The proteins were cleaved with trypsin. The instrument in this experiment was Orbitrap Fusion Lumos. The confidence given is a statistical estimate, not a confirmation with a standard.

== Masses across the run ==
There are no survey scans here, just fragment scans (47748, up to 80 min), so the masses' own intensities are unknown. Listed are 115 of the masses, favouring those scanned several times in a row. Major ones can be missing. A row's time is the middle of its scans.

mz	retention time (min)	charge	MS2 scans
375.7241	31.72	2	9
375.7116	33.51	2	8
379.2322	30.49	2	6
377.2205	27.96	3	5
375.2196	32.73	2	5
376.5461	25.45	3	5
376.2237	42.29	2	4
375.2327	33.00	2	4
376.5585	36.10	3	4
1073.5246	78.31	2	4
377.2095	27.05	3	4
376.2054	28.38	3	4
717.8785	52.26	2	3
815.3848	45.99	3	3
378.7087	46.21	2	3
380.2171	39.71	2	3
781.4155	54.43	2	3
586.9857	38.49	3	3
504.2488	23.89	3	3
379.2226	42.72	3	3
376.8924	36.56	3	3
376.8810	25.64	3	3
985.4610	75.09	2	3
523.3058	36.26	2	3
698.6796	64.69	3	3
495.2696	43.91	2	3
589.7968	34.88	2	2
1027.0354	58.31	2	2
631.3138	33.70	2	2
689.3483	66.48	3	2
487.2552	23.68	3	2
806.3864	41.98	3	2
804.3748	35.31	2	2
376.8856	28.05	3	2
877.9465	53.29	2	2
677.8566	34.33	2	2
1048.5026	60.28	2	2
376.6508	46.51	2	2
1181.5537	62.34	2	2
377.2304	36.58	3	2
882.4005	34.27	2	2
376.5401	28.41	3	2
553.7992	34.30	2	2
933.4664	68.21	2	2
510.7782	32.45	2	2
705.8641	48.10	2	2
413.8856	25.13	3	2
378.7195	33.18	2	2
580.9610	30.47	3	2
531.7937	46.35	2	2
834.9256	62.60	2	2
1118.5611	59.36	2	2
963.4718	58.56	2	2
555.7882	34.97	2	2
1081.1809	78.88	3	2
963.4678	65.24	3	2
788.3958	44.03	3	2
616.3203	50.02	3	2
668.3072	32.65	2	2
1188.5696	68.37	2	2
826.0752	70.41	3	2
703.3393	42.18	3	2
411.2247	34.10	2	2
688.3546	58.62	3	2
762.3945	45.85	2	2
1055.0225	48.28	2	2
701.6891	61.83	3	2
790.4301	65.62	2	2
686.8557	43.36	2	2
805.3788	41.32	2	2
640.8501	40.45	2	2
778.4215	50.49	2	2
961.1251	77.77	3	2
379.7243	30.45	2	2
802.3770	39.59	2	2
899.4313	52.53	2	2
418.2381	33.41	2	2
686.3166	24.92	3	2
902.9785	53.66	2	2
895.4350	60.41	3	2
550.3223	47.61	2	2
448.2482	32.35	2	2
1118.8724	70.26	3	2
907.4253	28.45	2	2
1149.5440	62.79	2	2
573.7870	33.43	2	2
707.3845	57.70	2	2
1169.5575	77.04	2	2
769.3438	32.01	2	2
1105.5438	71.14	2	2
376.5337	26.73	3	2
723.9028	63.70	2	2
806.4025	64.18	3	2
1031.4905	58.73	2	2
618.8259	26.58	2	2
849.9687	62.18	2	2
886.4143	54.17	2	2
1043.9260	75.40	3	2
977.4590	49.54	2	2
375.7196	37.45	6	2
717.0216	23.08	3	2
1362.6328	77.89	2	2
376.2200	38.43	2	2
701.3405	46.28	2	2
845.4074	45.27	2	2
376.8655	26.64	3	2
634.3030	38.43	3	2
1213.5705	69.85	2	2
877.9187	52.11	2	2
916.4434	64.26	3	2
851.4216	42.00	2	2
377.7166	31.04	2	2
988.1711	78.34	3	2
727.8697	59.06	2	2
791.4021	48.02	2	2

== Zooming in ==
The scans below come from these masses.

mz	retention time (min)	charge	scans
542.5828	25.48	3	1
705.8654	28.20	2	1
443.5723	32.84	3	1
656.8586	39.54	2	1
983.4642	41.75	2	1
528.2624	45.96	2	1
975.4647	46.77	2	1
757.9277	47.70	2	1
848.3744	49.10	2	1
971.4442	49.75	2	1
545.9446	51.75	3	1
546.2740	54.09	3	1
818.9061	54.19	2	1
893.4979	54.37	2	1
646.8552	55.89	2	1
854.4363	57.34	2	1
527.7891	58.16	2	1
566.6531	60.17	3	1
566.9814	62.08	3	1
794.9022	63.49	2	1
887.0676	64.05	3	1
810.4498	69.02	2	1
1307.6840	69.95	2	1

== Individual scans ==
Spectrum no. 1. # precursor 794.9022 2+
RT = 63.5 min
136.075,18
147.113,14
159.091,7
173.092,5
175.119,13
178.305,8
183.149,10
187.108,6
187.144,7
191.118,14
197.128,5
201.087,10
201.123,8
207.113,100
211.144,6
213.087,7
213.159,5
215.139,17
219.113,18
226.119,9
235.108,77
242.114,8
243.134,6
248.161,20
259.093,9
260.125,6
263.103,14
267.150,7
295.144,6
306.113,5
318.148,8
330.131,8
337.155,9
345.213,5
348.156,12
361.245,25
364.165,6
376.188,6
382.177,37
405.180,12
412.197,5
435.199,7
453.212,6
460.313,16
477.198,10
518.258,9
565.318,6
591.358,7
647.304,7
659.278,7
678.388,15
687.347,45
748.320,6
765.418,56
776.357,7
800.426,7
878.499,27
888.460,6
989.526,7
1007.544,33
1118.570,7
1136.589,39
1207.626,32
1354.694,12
Candidate: SFFAEEISSMVLTK, probability 0.99
Peak assignments: 147.113: y1+, 248.161: y2+, 361.245: y3+, 460.313: y4+, 591.358: y5+, 678.388: y6+, 765.418: y7+, 878.499: y8+, 1007.544: y9+, 1136.589: y10+, 1207.626: y11+, 1354.694: y12+, 235.108: b2+, 382.177: b3+, 453.212: b4+, 989.526: y9-H2O+, 1118.570: y10-H2O+, 364.165: b3-H2O+, 435.199: b4-H2O+, 207.113: a2+, 173.092: internal AE-CO, 187.144: internal LT-CO, 191.118: internal FA-CO, 197.128: internal LT-H2O, 201.087: internal AE, 201.123: internal IS, 213.159: internal VL, 215.139: internal LT, 219.113: internal FA, 243.134: internal EI, 259.093: internal EE, 267.150: internal FF-CO, 295.144: internal FF, 306.113: internal SSM, 318.148: internal SMV, 330.131: internal AEE, 348.156: internal FAE, 405.180: internal SSMV, 477.198: internal FAEE

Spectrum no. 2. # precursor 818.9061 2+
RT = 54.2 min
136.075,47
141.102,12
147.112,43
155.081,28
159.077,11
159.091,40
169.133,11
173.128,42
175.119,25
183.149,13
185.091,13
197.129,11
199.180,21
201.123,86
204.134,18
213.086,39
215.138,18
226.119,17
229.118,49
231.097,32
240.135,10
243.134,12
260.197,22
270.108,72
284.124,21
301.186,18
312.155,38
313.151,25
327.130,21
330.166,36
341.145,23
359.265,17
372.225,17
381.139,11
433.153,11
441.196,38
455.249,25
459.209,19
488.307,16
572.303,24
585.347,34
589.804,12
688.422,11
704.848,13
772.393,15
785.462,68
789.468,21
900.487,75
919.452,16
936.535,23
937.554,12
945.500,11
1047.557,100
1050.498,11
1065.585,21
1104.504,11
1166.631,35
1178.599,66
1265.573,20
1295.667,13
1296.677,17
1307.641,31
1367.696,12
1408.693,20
Candidate: DLTEMFN[Deamidated]SLGRPQK, probability 0.99
Peak assignments: 147.112: y1+, 372.225: y3+, 585.347: y5+, 785.462: y7+, 900.487: y8+, 1047.557: y9+, 1178.599: y10+, 589.804: y10++, 1307.641: y11+, 1408.693: y12+, 704.848: y12++, 229.118: b2+, 330.166: b3+, 459.209: b4+, 1265.573: b11+, 312.155: b3-H2O+, 441.196: b4-H2O+, 201.123: a2+, 197.129: internal LT-H2O, 213.086: internal TE-H2O, 215.138: internal LT, 226.119: internal PQ, 231.097: internal TE

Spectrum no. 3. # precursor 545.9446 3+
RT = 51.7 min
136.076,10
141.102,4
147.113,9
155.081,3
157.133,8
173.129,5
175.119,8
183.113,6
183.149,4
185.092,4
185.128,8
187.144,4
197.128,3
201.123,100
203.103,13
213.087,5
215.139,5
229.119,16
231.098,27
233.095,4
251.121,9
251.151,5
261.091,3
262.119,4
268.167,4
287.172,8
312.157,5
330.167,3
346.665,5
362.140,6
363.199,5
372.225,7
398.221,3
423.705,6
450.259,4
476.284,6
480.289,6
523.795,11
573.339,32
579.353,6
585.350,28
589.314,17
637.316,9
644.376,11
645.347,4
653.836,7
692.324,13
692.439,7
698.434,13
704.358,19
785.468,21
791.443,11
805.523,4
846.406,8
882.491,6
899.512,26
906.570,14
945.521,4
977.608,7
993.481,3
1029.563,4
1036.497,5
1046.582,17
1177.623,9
Compared with scan 2, the neutral mass is about 0.99 Da lighter. Recurring here: that scan's b2+, b3+, y1+, y3+, y5+ and y7+. Shifted by that mass, divided by the ion's charge: scan 2's y8+ to 899.512, y9+ to 1046.582, y10+ to 1177.623, y10++ to 589.314, y12++ to 704.358.
Candidate: DLTEMFNSLGRPQK, probability 0.99
Peak assignments: 147.113: y1+, 372.225: y3+, 585.350: y5+, 698.434: y6+, 785.468: y7+, 899.512: y8+, 450.259: y8++, 1046.582: y9+, 523.795: y9++, 1177.623: y10+, 589.314: y10++, 653.836: y11++, 704.358: y12++, 229.119: b2+, 330.167: b3+, 882.491: y8-NH3+, 1029.563: y9-NH3+, 312.157: b3-H2O+, 201.123: a2+, 187.144: internal LT-CO, 197.128: internal LT-H2O, 203.103: internal TE-CO, 213.087: internal TE-H2O, 215.139: internal LT, 231.098: internal TE, 233.095: internal EM-CO, 261.091: internal EM, 262.119: internal FN, 362.140: internal TEM

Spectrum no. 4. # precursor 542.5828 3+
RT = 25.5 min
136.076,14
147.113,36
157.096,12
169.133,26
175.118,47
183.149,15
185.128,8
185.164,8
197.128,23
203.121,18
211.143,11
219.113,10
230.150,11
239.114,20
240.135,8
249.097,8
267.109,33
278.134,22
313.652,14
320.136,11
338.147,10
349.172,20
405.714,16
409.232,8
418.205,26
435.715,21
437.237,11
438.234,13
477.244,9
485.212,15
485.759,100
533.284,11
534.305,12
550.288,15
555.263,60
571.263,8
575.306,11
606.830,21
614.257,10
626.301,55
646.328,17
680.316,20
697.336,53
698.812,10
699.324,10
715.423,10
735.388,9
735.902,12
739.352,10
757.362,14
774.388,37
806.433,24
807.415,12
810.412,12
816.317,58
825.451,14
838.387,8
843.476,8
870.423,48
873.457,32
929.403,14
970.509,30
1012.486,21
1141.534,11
Candidate: HEAFESDLAAHQDR, probability 0.99
Peak assignments: 175.118: y1+, 418.205: y3+, 555.263: y4+, 278.134: y4++, 626.301: y5+, 313.652: y5++, 697.336: y6+, 349.172: y6++, 810.412: y7+, 405.714: y7++, 1012.486: y9+, 1141.534: y10+, 571.263: y10++, 680.316: y12++, 267.109: b2+, 338.147: b3+, 485.212: b4+, 614.257: b5+, 816.317: b7+, 929.403: b8+, 249.097: b2-H2O+, 320.136: b3-H2O+, 239.114: a2+, 185.128: internal LA, 219.113: internal AF

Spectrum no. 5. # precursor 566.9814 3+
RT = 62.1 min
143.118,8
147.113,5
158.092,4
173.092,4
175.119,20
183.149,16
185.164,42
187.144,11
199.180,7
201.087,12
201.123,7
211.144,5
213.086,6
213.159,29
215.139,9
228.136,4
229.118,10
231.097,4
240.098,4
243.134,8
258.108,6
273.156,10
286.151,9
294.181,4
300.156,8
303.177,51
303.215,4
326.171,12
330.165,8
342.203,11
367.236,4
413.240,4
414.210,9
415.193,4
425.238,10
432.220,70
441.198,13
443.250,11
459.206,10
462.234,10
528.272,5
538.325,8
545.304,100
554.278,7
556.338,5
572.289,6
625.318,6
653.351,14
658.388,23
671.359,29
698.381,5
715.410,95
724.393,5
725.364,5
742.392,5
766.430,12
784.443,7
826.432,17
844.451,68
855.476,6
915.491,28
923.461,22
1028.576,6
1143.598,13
Candidate: VLETIN[Deamidated]LAEGLIEQR, probability 0.99
Peak assignments: 175.119: y1+, 303.177: y2+, 432.220: y3+, 545.304: y4+, 273.156: y4++, 658.388: y5+, 715.410: y6+, 844.451: y7+, 915.491: y8+, 1028.576: y9+, 1143.598: y10+, 213.159: b2+, 342.203: b3+, 443.250: b4+, 556.338: b5+, 671.359: b6+, 784.443: b7+, 855.476: b8+, 158.092: y1-NH3+, 286.151: y2-NH3+, 414.210: y3-H2O+, 415.193: y3-NH3+, 528.272: y4-NH3+, 698.381: y6-NH3+, 425.238: b4-H2O+, 538.325: b5-H2O+, 653.351: b6-H2O+, 766.430: b7-H2O+, 185.164: a2+, 173.092: internal AE-CO, 187.144: internal TI-CO, 201.087: internal AE, 201.123: internal IN[Deamidated]-CO, 213.086: internal ET-H2O, 215.139: internal TI, 229.118: internal IN[Deamidated], 231.097: internal ET, 240.098: internal EQ-H2O, 243.134: internal LE, 258.108: internal EQ, 300.156: internal N[Deamidated]LA, 330.165: internal TIN[Deamidated], 413.240: internal IN[Deamidated]LA, 459.206: internal ETIN[Deamidated]

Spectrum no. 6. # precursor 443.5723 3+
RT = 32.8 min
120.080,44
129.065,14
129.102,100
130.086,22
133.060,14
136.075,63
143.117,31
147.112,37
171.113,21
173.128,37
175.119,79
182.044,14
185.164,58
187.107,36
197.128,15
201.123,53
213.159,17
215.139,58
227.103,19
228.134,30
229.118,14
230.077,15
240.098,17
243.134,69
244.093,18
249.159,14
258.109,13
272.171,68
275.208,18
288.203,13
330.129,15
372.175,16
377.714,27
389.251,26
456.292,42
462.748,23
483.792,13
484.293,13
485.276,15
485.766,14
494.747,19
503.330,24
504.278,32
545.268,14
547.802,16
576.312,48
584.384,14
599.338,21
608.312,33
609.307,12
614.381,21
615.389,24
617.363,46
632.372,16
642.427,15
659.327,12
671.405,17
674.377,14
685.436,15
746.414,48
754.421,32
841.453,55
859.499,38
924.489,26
Candidate: LGGLM[Oxidation]SHIDTIR, probability 0.99
Peak assignments: 175.119: y1+, 288.203: y2+, 389.251: y3+, 504.278: y4+, 617.363: y5+, 754.421: y6+, 377.714: y6++, 841.453: y7+, 494.747: y8++, 608.312: y11++, 171.113: b2+, 228.134: b3+, 924.489: y8-CH4SO+, 462.748: y8-CH4SO++, 576.312: y11-CH4SO++, 143.117: a2+

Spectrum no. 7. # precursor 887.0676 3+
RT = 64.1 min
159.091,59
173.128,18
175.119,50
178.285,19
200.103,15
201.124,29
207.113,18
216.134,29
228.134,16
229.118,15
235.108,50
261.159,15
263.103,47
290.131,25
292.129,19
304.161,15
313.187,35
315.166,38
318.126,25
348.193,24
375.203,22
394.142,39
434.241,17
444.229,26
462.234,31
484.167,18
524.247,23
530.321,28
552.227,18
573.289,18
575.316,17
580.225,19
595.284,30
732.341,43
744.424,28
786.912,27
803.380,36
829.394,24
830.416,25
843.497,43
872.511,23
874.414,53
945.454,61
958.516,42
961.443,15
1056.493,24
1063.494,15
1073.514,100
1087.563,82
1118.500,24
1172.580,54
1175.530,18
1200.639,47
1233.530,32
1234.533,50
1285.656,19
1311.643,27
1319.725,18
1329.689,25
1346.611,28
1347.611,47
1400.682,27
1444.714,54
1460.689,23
Candidate: unidentified

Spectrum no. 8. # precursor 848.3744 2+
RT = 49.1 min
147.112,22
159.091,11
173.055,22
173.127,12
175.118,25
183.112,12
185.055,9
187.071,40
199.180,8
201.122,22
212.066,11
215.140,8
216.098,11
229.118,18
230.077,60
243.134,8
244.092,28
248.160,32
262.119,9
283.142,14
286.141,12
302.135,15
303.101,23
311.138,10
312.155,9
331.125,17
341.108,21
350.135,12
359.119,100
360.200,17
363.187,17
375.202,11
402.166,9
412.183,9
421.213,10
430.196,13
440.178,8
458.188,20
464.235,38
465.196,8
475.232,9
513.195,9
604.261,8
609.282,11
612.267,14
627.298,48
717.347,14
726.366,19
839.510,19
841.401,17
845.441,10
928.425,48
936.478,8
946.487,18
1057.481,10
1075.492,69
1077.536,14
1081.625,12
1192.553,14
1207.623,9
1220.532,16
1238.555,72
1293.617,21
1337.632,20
Candidate: DGGEVYFSDVYTDTK, probability 0.99
Peak assignments: 147.112: y1+, 248.160: y2+, 363.187: y3+, 464.235: y4+, 627.298: y5+, 726.366: y6+, 841.401: y7+, 928.425: y8+, 1075.492: y9+, 1238.555: y10+, 1337.632: y11+, 173.055: b2+, 230.077: b3+, 359.119: b4+, 458.188: b5+, 609.282: y5-H2O+, 1057.481: y9-H2O+, 212.066: b3-H2O+, 341.108: b4-H2O+, 440.178: b5-H2O+, 331.125: a4+, 187.071: internal GE, 201.122: internal EV-CO, 229.118: internal EV, 244.092: internal GGE, 283.142: internal YF-CO, 286.141: internal GEV, 302.135: internal SDV, 311.138: internal YF, 350.135: internal FSD, 465.196: internal SDVY, 513.195: internal YFSD

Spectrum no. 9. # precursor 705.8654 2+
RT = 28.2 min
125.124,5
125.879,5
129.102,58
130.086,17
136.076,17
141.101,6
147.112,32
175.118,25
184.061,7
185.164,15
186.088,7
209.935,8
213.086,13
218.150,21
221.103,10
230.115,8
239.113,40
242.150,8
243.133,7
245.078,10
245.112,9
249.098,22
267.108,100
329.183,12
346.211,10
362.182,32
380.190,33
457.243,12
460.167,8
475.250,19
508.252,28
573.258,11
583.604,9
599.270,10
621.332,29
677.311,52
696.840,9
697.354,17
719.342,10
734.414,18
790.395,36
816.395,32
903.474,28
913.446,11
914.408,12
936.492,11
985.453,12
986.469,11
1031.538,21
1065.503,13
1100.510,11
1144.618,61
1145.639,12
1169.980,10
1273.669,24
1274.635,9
Candidate: HEIQIISDEQAK, probability 0.99
Peak assignments: 147.112: y1+, 218.150: y2+, 346.211: y3+, 475.250: y4+, 677.311: y6+, 790.395: y7+, 903.474: y8+, 1031.538: y9+, 1144.618: y10+, 1273.669: y11+, 267.108: b2+, 380.190: b3+, 508.252: b4+, 621.332: b5+, 734.414: b6+, 936.492: b8+, 1065.503: b9+, 129.102: y1-H2O+, 130.086: y1-NH3+, 329.183: y3-NH3+, 457.243: y4-H2O+, 573.258: y5-NH3+, 249.098: b2-H2O+, 362.182: b3-H2O+, 239.113: a2+, 697.354: parent-NH3++, 242.150: internal IQ, 243.133: internal EI, 245.078: internal DE, 460.167: internal SDEQ

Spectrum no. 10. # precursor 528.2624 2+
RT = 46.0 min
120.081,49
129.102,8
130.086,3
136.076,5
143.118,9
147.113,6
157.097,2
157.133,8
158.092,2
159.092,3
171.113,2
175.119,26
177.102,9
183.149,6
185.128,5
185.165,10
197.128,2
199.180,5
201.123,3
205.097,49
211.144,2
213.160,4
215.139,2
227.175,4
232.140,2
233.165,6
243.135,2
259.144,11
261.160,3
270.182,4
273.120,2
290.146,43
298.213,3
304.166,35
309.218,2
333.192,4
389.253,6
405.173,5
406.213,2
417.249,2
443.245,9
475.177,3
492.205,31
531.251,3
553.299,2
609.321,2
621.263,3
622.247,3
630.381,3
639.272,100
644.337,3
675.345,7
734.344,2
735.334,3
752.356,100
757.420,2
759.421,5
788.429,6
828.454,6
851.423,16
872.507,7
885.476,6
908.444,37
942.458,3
Candidate: FGVLFSDDR, probability 0.99
Peak assignments: 175.119: y1+, 290.146: y2+, 405.173: y3+, 492.205: y4+, 639.272: y5+, 752.356: y6+, 851.423: y7+, 908.444: y8+, 205.097: b2+, 304.166: b3+, 417.249: b4+, 158.092: y1-NH3+, 273.120: y2-NH3+, 475.177: y4-NH3+, 621.263: y5-H2O+, 622.247: y5-NH3+, 734.344: y6-H2O+, 735.334: y6-NH3+, 177.102: a2+, 389.253: a4+, 129.102: internal GV-CO, 157.097: internal GV, 185.165: internal VL-CO, 213.160: internal VL, 233.165: internal LF-CO, 261.160: internal LF, 270.182: internal GVL, 120.081: imm(F)

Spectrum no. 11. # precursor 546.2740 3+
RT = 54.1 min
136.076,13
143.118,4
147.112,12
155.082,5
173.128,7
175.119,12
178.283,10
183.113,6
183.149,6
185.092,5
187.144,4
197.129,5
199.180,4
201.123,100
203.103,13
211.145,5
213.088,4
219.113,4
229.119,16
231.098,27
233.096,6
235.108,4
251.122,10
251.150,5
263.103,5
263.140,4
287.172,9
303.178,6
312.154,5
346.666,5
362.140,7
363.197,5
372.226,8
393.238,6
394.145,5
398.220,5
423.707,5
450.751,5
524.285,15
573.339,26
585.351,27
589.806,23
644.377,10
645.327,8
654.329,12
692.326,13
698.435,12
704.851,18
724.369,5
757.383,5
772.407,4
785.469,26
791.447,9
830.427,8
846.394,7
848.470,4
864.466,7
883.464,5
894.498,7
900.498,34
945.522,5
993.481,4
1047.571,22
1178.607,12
The same neutral mass as scan 2, in a different charge state and at about the same time. Shared peaks include that scan's y3+, y5+, y7+, y8+, y9+, y10+, y10++ and y12++.
Candidate: DLTEMFN[Deamidated]SLGRPQK, probability 0.99
Peak assignments: 147.112: y1+, 372.226: y3+, 585.351: y5+, 698.435: y6+, 785.469: y7+, 393.238: y7++, 900.498: y8+, 450.751: y8++, 1047.571: y9+, 524.285: y9++, 1178.607: y10+, 589.806: y10++, 654.329: y11++, 704.851: y12++, 229.119: b2+, 883.464: y8-NH3+, 645.327: y11-H2O++, 312.154: b3-H2O+, 201.123: a2+, 203.103: internal TE-CO, 213.088: internal TE-H2O, 231.098: internal TE, 235.108: internal FN[Deamidated]-CO, 263.103: internal FN[Deamidated], 362.140: internal TEM, 394.145: internal MFN[Deamidated]

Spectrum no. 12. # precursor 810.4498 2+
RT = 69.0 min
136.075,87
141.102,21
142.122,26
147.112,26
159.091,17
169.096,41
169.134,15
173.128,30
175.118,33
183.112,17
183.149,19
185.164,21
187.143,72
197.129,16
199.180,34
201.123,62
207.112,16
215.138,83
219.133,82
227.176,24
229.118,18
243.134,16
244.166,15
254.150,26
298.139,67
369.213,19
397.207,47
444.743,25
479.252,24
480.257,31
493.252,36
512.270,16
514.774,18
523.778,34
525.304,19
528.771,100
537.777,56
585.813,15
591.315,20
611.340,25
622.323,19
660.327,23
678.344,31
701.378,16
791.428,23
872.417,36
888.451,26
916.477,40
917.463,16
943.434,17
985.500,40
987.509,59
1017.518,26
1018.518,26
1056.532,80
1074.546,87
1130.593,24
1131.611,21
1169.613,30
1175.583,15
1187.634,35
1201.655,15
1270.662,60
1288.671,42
Candidate: LTPAEVKDYLASIIS, probability 0.95
Peak assignments: 219.133: y2+, 215.138: b2+, 512.270: b5+, 611.340: b6+, 1017.518: b9+, 1130.593: b10+, 1201.655: b11+, 1288.671: b12+, 701.378: b13++, 201.123: y2-H2O+, 197.129: b2-H2O+, 1270.662: b12-H2O+, 187.143: a2+, 298.139: internal PAE, 397.207: internal PAEV, 525.304: internal PAEVK, 136.075: imm(Y), 1018.518: b9+ isotope

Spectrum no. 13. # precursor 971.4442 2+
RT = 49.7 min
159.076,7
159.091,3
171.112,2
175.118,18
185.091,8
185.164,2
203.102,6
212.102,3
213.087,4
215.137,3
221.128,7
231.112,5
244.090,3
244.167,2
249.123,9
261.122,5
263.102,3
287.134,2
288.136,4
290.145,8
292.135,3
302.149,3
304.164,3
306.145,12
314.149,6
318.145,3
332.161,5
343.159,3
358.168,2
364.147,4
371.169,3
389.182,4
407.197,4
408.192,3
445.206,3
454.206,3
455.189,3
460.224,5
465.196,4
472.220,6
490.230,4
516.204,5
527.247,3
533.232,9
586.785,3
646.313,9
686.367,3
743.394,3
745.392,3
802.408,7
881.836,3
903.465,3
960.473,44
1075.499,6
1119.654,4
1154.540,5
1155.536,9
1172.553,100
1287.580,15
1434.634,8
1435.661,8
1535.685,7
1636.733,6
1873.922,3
Candidate: SAFTTFDPDGSGIINEDR, probability 0.99
Peak assignments: 175.118: y1+, 290.145: y2+, 533.232: y4+, 646.313: y5+, 960.473: y9+, 1075.499: y10+, 1172.553: y11+, 586.785: y11++, 1287.580: y12+, 1434.634: y13+, 1535.685: y14+, 1636.733: y15+, 159.076: b2+, 306.145: b3+, 407.197: b4+, 516.204: y4-NH3+, 472.220: y9-NH3++, 1154.540: y11-H2O+, 1155.536: y11-NH3+, 288.136: b3-H2O+, 389.182: b4-H2O+, 490.230: b5-H2O+, 171.112: internal GI, 185.091: internal DP-CO, 203.102: internal TT, 213.087: internal DP, 221.128: internal FT-CO, 231.112: internal FT-H2O, 244.090: internal NE, 249.123: internal FT, 263.102: internal FD, 364.147: internal TFD, 465.196: internal TTFD, 527.247: internal PDGSGI

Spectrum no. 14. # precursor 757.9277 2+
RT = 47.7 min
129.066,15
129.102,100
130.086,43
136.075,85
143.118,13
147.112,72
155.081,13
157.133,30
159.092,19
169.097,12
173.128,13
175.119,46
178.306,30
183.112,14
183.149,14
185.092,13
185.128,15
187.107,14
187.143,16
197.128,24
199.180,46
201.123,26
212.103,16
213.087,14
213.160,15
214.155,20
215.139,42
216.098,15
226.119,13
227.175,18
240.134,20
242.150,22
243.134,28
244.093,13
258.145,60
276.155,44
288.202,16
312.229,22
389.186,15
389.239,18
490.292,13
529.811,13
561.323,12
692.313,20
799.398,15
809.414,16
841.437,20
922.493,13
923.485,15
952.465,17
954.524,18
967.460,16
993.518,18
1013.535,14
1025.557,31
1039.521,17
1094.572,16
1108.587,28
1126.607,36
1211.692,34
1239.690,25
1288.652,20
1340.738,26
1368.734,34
Candidate: ILDDDRIIATLEK, probability 0.99
Peak assignments: 147.112: y1+, 276.155: y2+, 389.239: y3+, 561.323: y5+, 529.811: y9++, 227.175: b2+, 841.437: b7+, 954.524: b8+, 1025.557: b9+, 1126.607: b10+, 1239.690: b11+, 1368.734: b12+, 129.102: y1-H2O+, 130.086: y1-NH3+, 258.145: y2-H2O+, 1108.587: b10-H2O+, 199.180: a2+, 1211.692: a11+, 1340.738: a12+

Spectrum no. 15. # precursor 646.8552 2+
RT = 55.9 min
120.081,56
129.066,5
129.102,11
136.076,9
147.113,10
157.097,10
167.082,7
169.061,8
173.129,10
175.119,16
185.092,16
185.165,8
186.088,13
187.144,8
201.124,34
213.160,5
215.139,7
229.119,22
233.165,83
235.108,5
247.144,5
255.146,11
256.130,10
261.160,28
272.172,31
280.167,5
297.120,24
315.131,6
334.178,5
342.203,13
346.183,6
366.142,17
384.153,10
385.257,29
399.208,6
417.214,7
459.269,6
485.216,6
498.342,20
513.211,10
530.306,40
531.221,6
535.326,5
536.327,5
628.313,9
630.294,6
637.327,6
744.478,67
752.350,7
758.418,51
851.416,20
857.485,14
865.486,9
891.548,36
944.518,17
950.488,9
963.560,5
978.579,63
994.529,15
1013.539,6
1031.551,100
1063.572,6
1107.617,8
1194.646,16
Candidate: EGQSFVFILPR, probability 0.99
Peak assignments: 175.119: y1+, 272.172: y2+, 385.257: y3+, 498.342: y4+, 744.478: y6+, 891.548: y7+, 978.579: y8+, 315.131: b3+, 255.146: y2-NH3+, 169.061: b2-H2O+, 297.120: b3-H2O+, 384.153: b4-H2O+, 531.221: b5-H2O+, 630.294: b6-H2O+, 334.178: internal SFV, 120.081: imm(F)

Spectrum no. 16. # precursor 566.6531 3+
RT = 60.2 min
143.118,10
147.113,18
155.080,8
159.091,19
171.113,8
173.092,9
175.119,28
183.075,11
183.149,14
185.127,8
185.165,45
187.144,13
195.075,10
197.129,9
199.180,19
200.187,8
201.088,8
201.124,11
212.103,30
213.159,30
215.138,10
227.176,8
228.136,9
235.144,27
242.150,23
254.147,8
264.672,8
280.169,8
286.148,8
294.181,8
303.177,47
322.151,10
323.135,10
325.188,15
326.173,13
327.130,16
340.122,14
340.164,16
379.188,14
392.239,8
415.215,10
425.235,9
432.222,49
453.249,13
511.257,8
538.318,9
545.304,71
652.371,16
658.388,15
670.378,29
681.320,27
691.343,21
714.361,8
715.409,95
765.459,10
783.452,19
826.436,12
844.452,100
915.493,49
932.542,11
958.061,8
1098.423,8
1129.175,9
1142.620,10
Against scan 5, the neutral mass is about 0.98 Da lighter. The peaks in common include scan 5's y1+, y2+, y3+, y4+, y5+, y6+, y7+ and y8+. Moved by the same mass: that scan's b6+ to 670.378, b7+ to 783.452, y10+ to 1142.620.
Candidate: VLETINLAEGLIEQR, probability 0.99
Peak assignments: 175.119: y1+, 303.177: y2+, 432.222: y3+, 545.304: y4+, 658.388: y5+, 715.409: y6+, 844.452: y7+, 915.493: y8+, 1142.620: y10+, 213.159: b2+, 670.378: b6+, 783.452: b7+, 286.148: y2-NH3+, 826.436: y7-H2O+, 425.235: b4-H2O+, 538.318: b5-H2O+, 652.371: b6-H2O+, 765.459: b7-H2O+, 185.165: a2+, 143.118: internal GL-CO, 171.113: internal GL, 173.092: internal AE-CO, 183.075: internal AE-H2O, 185.127: internal LA, 187.144: internal TI-CO, 197.129: internal TI-H2O, 199.180: internal LI-CO, 201.088: internal AE, 215.138: internal TI, 227.176: internal LI, 228.136: internal IN

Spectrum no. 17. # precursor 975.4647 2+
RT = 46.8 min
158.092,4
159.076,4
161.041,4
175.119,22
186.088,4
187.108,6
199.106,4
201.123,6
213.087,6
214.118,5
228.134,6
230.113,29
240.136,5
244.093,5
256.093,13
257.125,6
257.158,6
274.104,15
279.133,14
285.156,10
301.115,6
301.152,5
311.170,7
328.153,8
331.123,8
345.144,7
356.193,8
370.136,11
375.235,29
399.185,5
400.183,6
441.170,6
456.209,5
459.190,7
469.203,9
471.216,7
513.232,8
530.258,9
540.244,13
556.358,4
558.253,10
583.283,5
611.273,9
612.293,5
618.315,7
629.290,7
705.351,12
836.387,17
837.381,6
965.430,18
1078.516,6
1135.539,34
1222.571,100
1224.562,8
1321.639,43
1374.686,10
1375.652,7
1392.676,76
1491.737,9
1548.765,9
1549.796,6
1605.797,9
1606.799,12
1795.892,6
Candidate: ASN[Deamidated]AGGVAVSGLEMSQN[Deamidated]SLR, probability 0.95
Peak assignments: 175.119: y1+, 375.235: y3+, 618.315: y5+, 705.351: y6+, 836.387: y7+, 965.430: y8+, 1078.516: y9+, 1135.539: y10+, 1222.571: y11+, 1321.639: y12+, 1392.676: y13+, 1491.737: y14+, 1548.765: y15+, 1605.797: y16+, 159.076: b2+, 274.104: b3+, 345.144: b4+, 459.190: b6+, 558.253: b7+, 629.290: b8+, 158.092: y1-NH3+, 1374.686: y13-H2O+, 1375.652: y13-NH3+, 256.093: b3-H2O+, 441.170: b6-H2O+, 540.244: b7-H2O+, 611.273: b8-H2O+, 530.258: a7+, 186.088: internal AGG, 187.108: internal VS, 201.123: internal SL, 214.118: internal GGV, 228.134: internal GVA, 244.093: internal QN[Deamidated], 285.156: internal AGGV, 301.115: internal N[Deamidated]AGG, 331.123: internal SQN[Deamidated], 1606.799: y16+ isotope

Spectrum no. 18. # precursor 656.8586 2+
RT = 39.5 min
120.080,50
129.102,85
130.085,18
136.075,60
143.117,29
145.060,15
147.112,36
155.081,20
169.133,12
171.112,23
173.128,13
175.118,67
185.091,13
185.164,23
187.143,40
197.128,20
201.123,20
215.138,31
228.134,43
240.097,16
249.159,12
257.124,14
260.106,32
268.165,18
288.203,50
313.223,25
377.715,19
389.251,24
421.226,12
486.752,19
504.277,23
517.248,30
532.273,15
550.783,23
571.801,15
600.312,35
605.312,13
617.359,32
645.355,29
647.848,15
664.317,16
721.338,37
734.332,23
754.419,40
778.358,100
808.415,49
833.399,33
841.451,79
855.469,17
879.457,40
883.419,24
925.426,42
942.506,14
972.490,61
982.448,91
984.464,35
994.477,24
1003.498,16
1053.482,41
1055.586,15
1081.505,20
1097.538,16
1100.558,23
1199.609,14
Compared with scan 6, this peptide measures about 15.99 Da lighter. The peaks in common include that scan's y1+, y2+, y3+, y4+, y5+, y6+, y6++ and y7+. Moved by the same mass, divided by the ion's charge: scan 6's y8++ to 486.752, y11++ to 600.312.
Candidate: LGGLMSHIDTIR, probability 0.99
Peak assignments: 175.118: y1+, 288.203: y2+, 389.251: y3+, 504.277: y4+, 617.359: y5+, 754.419: y6+, 377.715: y6++, 841.451: y7+, 421.226: y7++, 972.490: y8+, 486.752: y8++, 571.801: y10++, 1199.609: y11+, 600.312: y11++, 171.112: b2+, 228.134: b3+, 143.117: a2+, 647.848: parent-H2O++

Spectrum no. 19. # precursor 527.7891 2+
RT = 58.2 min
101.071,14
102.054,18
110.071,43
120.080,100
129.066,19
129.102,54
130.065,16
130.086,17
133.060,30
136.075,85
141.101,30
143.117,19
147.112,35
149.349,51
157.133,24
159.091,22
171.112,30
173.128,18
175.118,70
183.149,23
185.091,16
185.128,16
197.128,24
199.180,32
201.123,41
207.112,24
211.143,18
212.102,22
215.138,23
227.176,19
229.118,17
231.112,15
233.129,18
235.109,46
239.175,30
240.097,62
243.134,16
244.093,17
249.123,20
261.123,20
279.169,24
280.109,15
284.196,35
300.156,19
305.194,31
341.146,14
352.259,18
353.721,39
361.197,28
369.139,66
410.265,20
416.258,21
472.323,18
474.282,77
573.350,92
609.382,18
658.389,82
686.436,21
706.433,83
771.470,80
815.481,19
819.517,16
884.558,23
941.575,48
Candidate: [Gln->pyro-Glu]-QQEIVLWR, probability 0.99
Peak assignments: 175.118: y1+, 361.197: y2+, 474.282: y3+, 573.350: y4+, 686.436: y5+, 815.481: y6+, 240.097: b2+, 369.139: b3+, 212.102: a2+, 341.146: a3+, 101.071: imm(Q), 102.054: imm(E), 159.091: imm(W)

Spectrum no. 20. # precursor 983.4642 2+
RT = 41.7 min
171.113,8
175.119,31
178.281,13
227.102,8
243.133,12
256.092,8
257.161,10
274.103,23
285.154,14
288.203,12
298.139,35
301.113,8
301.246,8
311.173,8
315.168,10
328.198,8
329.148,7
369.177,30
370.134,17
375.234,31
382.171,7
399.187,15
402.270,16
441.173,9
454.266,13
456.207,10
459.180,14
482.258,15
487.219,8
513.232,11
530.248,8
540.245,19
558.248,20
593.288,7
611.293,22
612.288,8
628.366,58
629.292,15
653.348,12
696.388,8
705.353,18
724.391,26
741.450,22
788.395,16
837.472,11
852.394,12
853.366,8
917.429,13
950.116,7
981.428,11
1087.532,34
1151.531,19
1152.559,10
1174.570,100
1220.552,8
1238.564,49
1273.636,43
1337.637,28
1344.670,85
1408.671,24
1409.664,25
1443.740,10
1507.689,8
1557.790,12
Against scan 17, the neutral mass is about 16.00 Da heavier. Recurring here: that scan's b3+, b6+, b7+, b8+, y1+, y3+ and y6+. Shifted by that mass: that scan's y7+ to 852.394, y8+ to 981.428, y10+ to 1151.531, y11+ to 1238.564, y12+ to 1337.637.
Candidate: ASN[Deamidated]AGGVAVSGLEM[Oxidation]SQN[Deamidated]SLR, probability 0.90
Peak assignments: 175.119: y1+, 288.203: y2+, 375.234: y3+, 705.353: y6+, 852.394: y7+, 981.428: y8+, 1151.531: y10+, 1238.564: y11+, 1337.637: y12+, 1408.671: y13+, 274.103: b3+, 459.180: b6+, 558.248: b7+, 629.292: b8+, 917.429: y8-CH4SO+, 1087.532: y10-CH4SO+, 1174.570: y11-CH4SO+, 1220.552: y11-H2O+, 1273.636: y12-CH4SO+, 1344.670: y13-CH4SO+, 1443.740: y14-CH4SO+, 1557.790: y16-CH4SO+, 256.092: b3-H2O+, 441.173: b6-H2O+, 540.245: b7-H2O+, 285.154: internal AGGV, 301.113: internal N[Deamidated]AGG, 315.168: internal AVSG, 1409.664: y13+ isotope

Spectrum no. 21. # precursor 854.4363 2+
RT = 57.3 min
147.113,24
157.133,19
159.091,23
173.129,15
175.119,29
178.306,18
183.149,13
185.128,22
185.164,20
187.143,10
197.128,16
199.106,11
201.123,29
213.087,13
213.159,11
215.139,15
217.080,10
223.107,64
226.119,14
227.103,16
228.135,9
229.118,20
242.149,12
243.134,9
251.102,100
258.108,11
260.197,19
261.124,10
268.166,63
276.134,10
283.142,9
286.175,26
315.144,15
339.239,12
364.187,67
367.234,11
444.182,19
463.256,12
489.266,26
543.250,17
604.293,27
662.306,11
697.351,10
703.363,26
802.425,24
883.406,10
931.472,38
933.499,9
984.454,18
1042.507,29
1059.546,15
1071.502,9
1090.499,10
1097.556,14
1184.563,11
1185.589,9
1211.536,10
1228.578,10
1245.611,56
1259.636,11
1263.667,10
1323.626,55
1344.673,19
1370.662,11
Candidate: SYIVWQEVVDNDIK, probability 0.99
Peak assignments: 147.113: y1+, 260.197: y2+, 489.266: y4+, 604.293: y5+, 703.363: y6+, 802.425: y7+, 931.472: y8+, 1245.611: y10+, 1344.673: y11+, 251.102: b2+, 364.187: b3+, 463.256: b4+, 1042.507: y9-NH3+, 1228.578: y10-NH3+, 223.107: a2+, 185.164: internal IV-CO, 201.123: internal EV-CO, 213.159: internal IV, 229.118: internal EV, 258.108: internal QE, 315.144: internal WQ, 159.091: imm(W)

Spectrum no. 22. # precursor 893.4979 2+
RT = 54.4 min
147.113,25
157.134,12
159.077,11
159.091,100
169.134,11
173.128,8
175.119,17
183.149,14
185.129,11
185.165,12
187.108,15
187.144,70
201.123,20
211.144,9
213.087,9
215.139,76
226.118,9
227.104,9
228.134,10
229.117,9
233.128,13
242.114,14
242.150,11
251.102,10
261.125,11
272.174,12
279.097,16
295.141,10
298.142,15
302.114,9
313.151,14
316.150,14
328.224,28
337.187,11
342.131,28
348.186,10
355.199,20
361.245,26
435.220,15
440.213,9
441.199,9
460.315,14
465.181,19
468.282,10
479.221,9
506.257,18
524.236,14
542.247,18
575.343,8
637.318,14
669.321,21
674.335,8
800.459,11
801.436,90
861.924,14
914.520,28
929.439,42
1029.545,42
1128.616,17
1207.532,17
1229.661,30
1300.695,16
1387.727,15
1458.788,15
Candidate: TILASATVDIPEN[Deamidated]VTIK, probability 0.99
Peak assignments: 147.113: y1+, 361.245: y3+, 460.315: y4+, 575.343: y5+, 801.436: y7+, 914.520: y8+, 1029.545: y9+, 1128.616: y10+, 1229.661: y11+, 1300.695: y12+, 1387.727: y13+, 1458.788: y14+, 215.139: b2+, 328.224: b3+, 468.282: b5-H2O+, 187.144: a2+, 157.134: internal LA-CO, 159.077: internal AS, 173.128: internal TV-CO, 183.149: internal IP-CO, 185.129: internal LA, 201.123: internal TV, 211.144: internal IP, 227.104: internal PE, 229.117: internal DI, 298.142: internal TVD-H2O, 316.150: internal TVD, 342.131: internal PEN[Deamidated], 441.199: internal PEN[Deamidated]V, 542.247: internal PEN[Deamidated]VT

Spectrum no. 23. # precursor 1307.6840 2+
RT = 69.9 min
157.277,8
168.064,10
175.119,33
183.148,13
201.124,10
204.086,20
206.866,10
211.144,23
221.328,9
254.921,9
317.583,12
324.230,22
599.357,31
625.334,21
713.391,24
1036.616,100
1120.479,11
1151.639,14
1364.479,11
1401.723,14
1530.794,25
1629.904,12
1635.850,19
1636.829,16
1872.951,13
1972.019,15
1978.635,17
Candidate: FGNPLLVQDVESYDPILNPVLN[Deamidated]R picked at isotope +1, probability 0.85
Peak assignments: 175.119: y1+, 599.357: y5+, 713.391: y6+, 1036.616: y9+, 1151.639: y10+, 1401.723: y12+, 1530.794: y13+, 1872.951: y16+, 1972.019: y17+, 625.334: b6-NH3+, 183.148: internal PL-CO, 211.144: internal PL, 324.230: internal PLL

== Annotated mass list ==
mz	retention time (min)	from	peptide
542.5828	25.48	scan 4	HEAFESDLAAHQDR
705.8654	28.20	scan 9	HEIQIISDEQAK
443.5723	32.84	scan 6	LGGLM[Oxidation]SHIDTIR
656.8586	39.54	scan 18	LGGLMSHIDTIR
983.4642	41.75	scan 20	ASN[Deamidated]AGGVAVSGLEM[Oxidation]SQN[Deamidated]SLR
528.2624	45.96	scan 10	FGVLFSDDR
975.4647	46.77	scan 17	ASN[Deamidated]AGGVAVSGLEMSQN[Deamidated]SLR
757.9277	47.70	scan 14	ILDDDRIIATLEK
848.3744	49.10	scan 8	DGGEVYFSDVYTDTK
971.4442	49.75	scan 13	SAFTTFDPDGSGIINEDR
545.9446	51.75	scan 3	DLTEMFNSLGRPQK
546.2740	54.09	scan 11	DLTEMFN[Deamidated]SLGRPQK
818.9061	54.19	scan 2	DLTEMFN[Deamidated]SLGRPQK
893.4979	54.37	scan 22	TILASATVDIPEN[Deamidated]VTIK
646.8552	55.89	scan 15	EGQSFVFILPR
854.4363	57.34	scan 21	SYIVWQEVVDNDIK
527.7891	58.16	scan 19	[Gln->pyro-Glu]-QQEIVLWR
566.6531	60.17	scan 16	VLETINLAEGLIEQR
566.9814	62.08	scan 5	VLETIN[Deamidated]LAEGLIEQR
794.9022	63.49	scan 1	SFFAEEISSMVLTK
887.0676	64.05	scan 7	unassigned
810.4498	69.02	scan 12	LTPAEVKDYLASIIS
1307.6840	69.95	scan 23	FGNPLLVQDVESYDPILNPVLN[Deamidated]R picked at isotope +1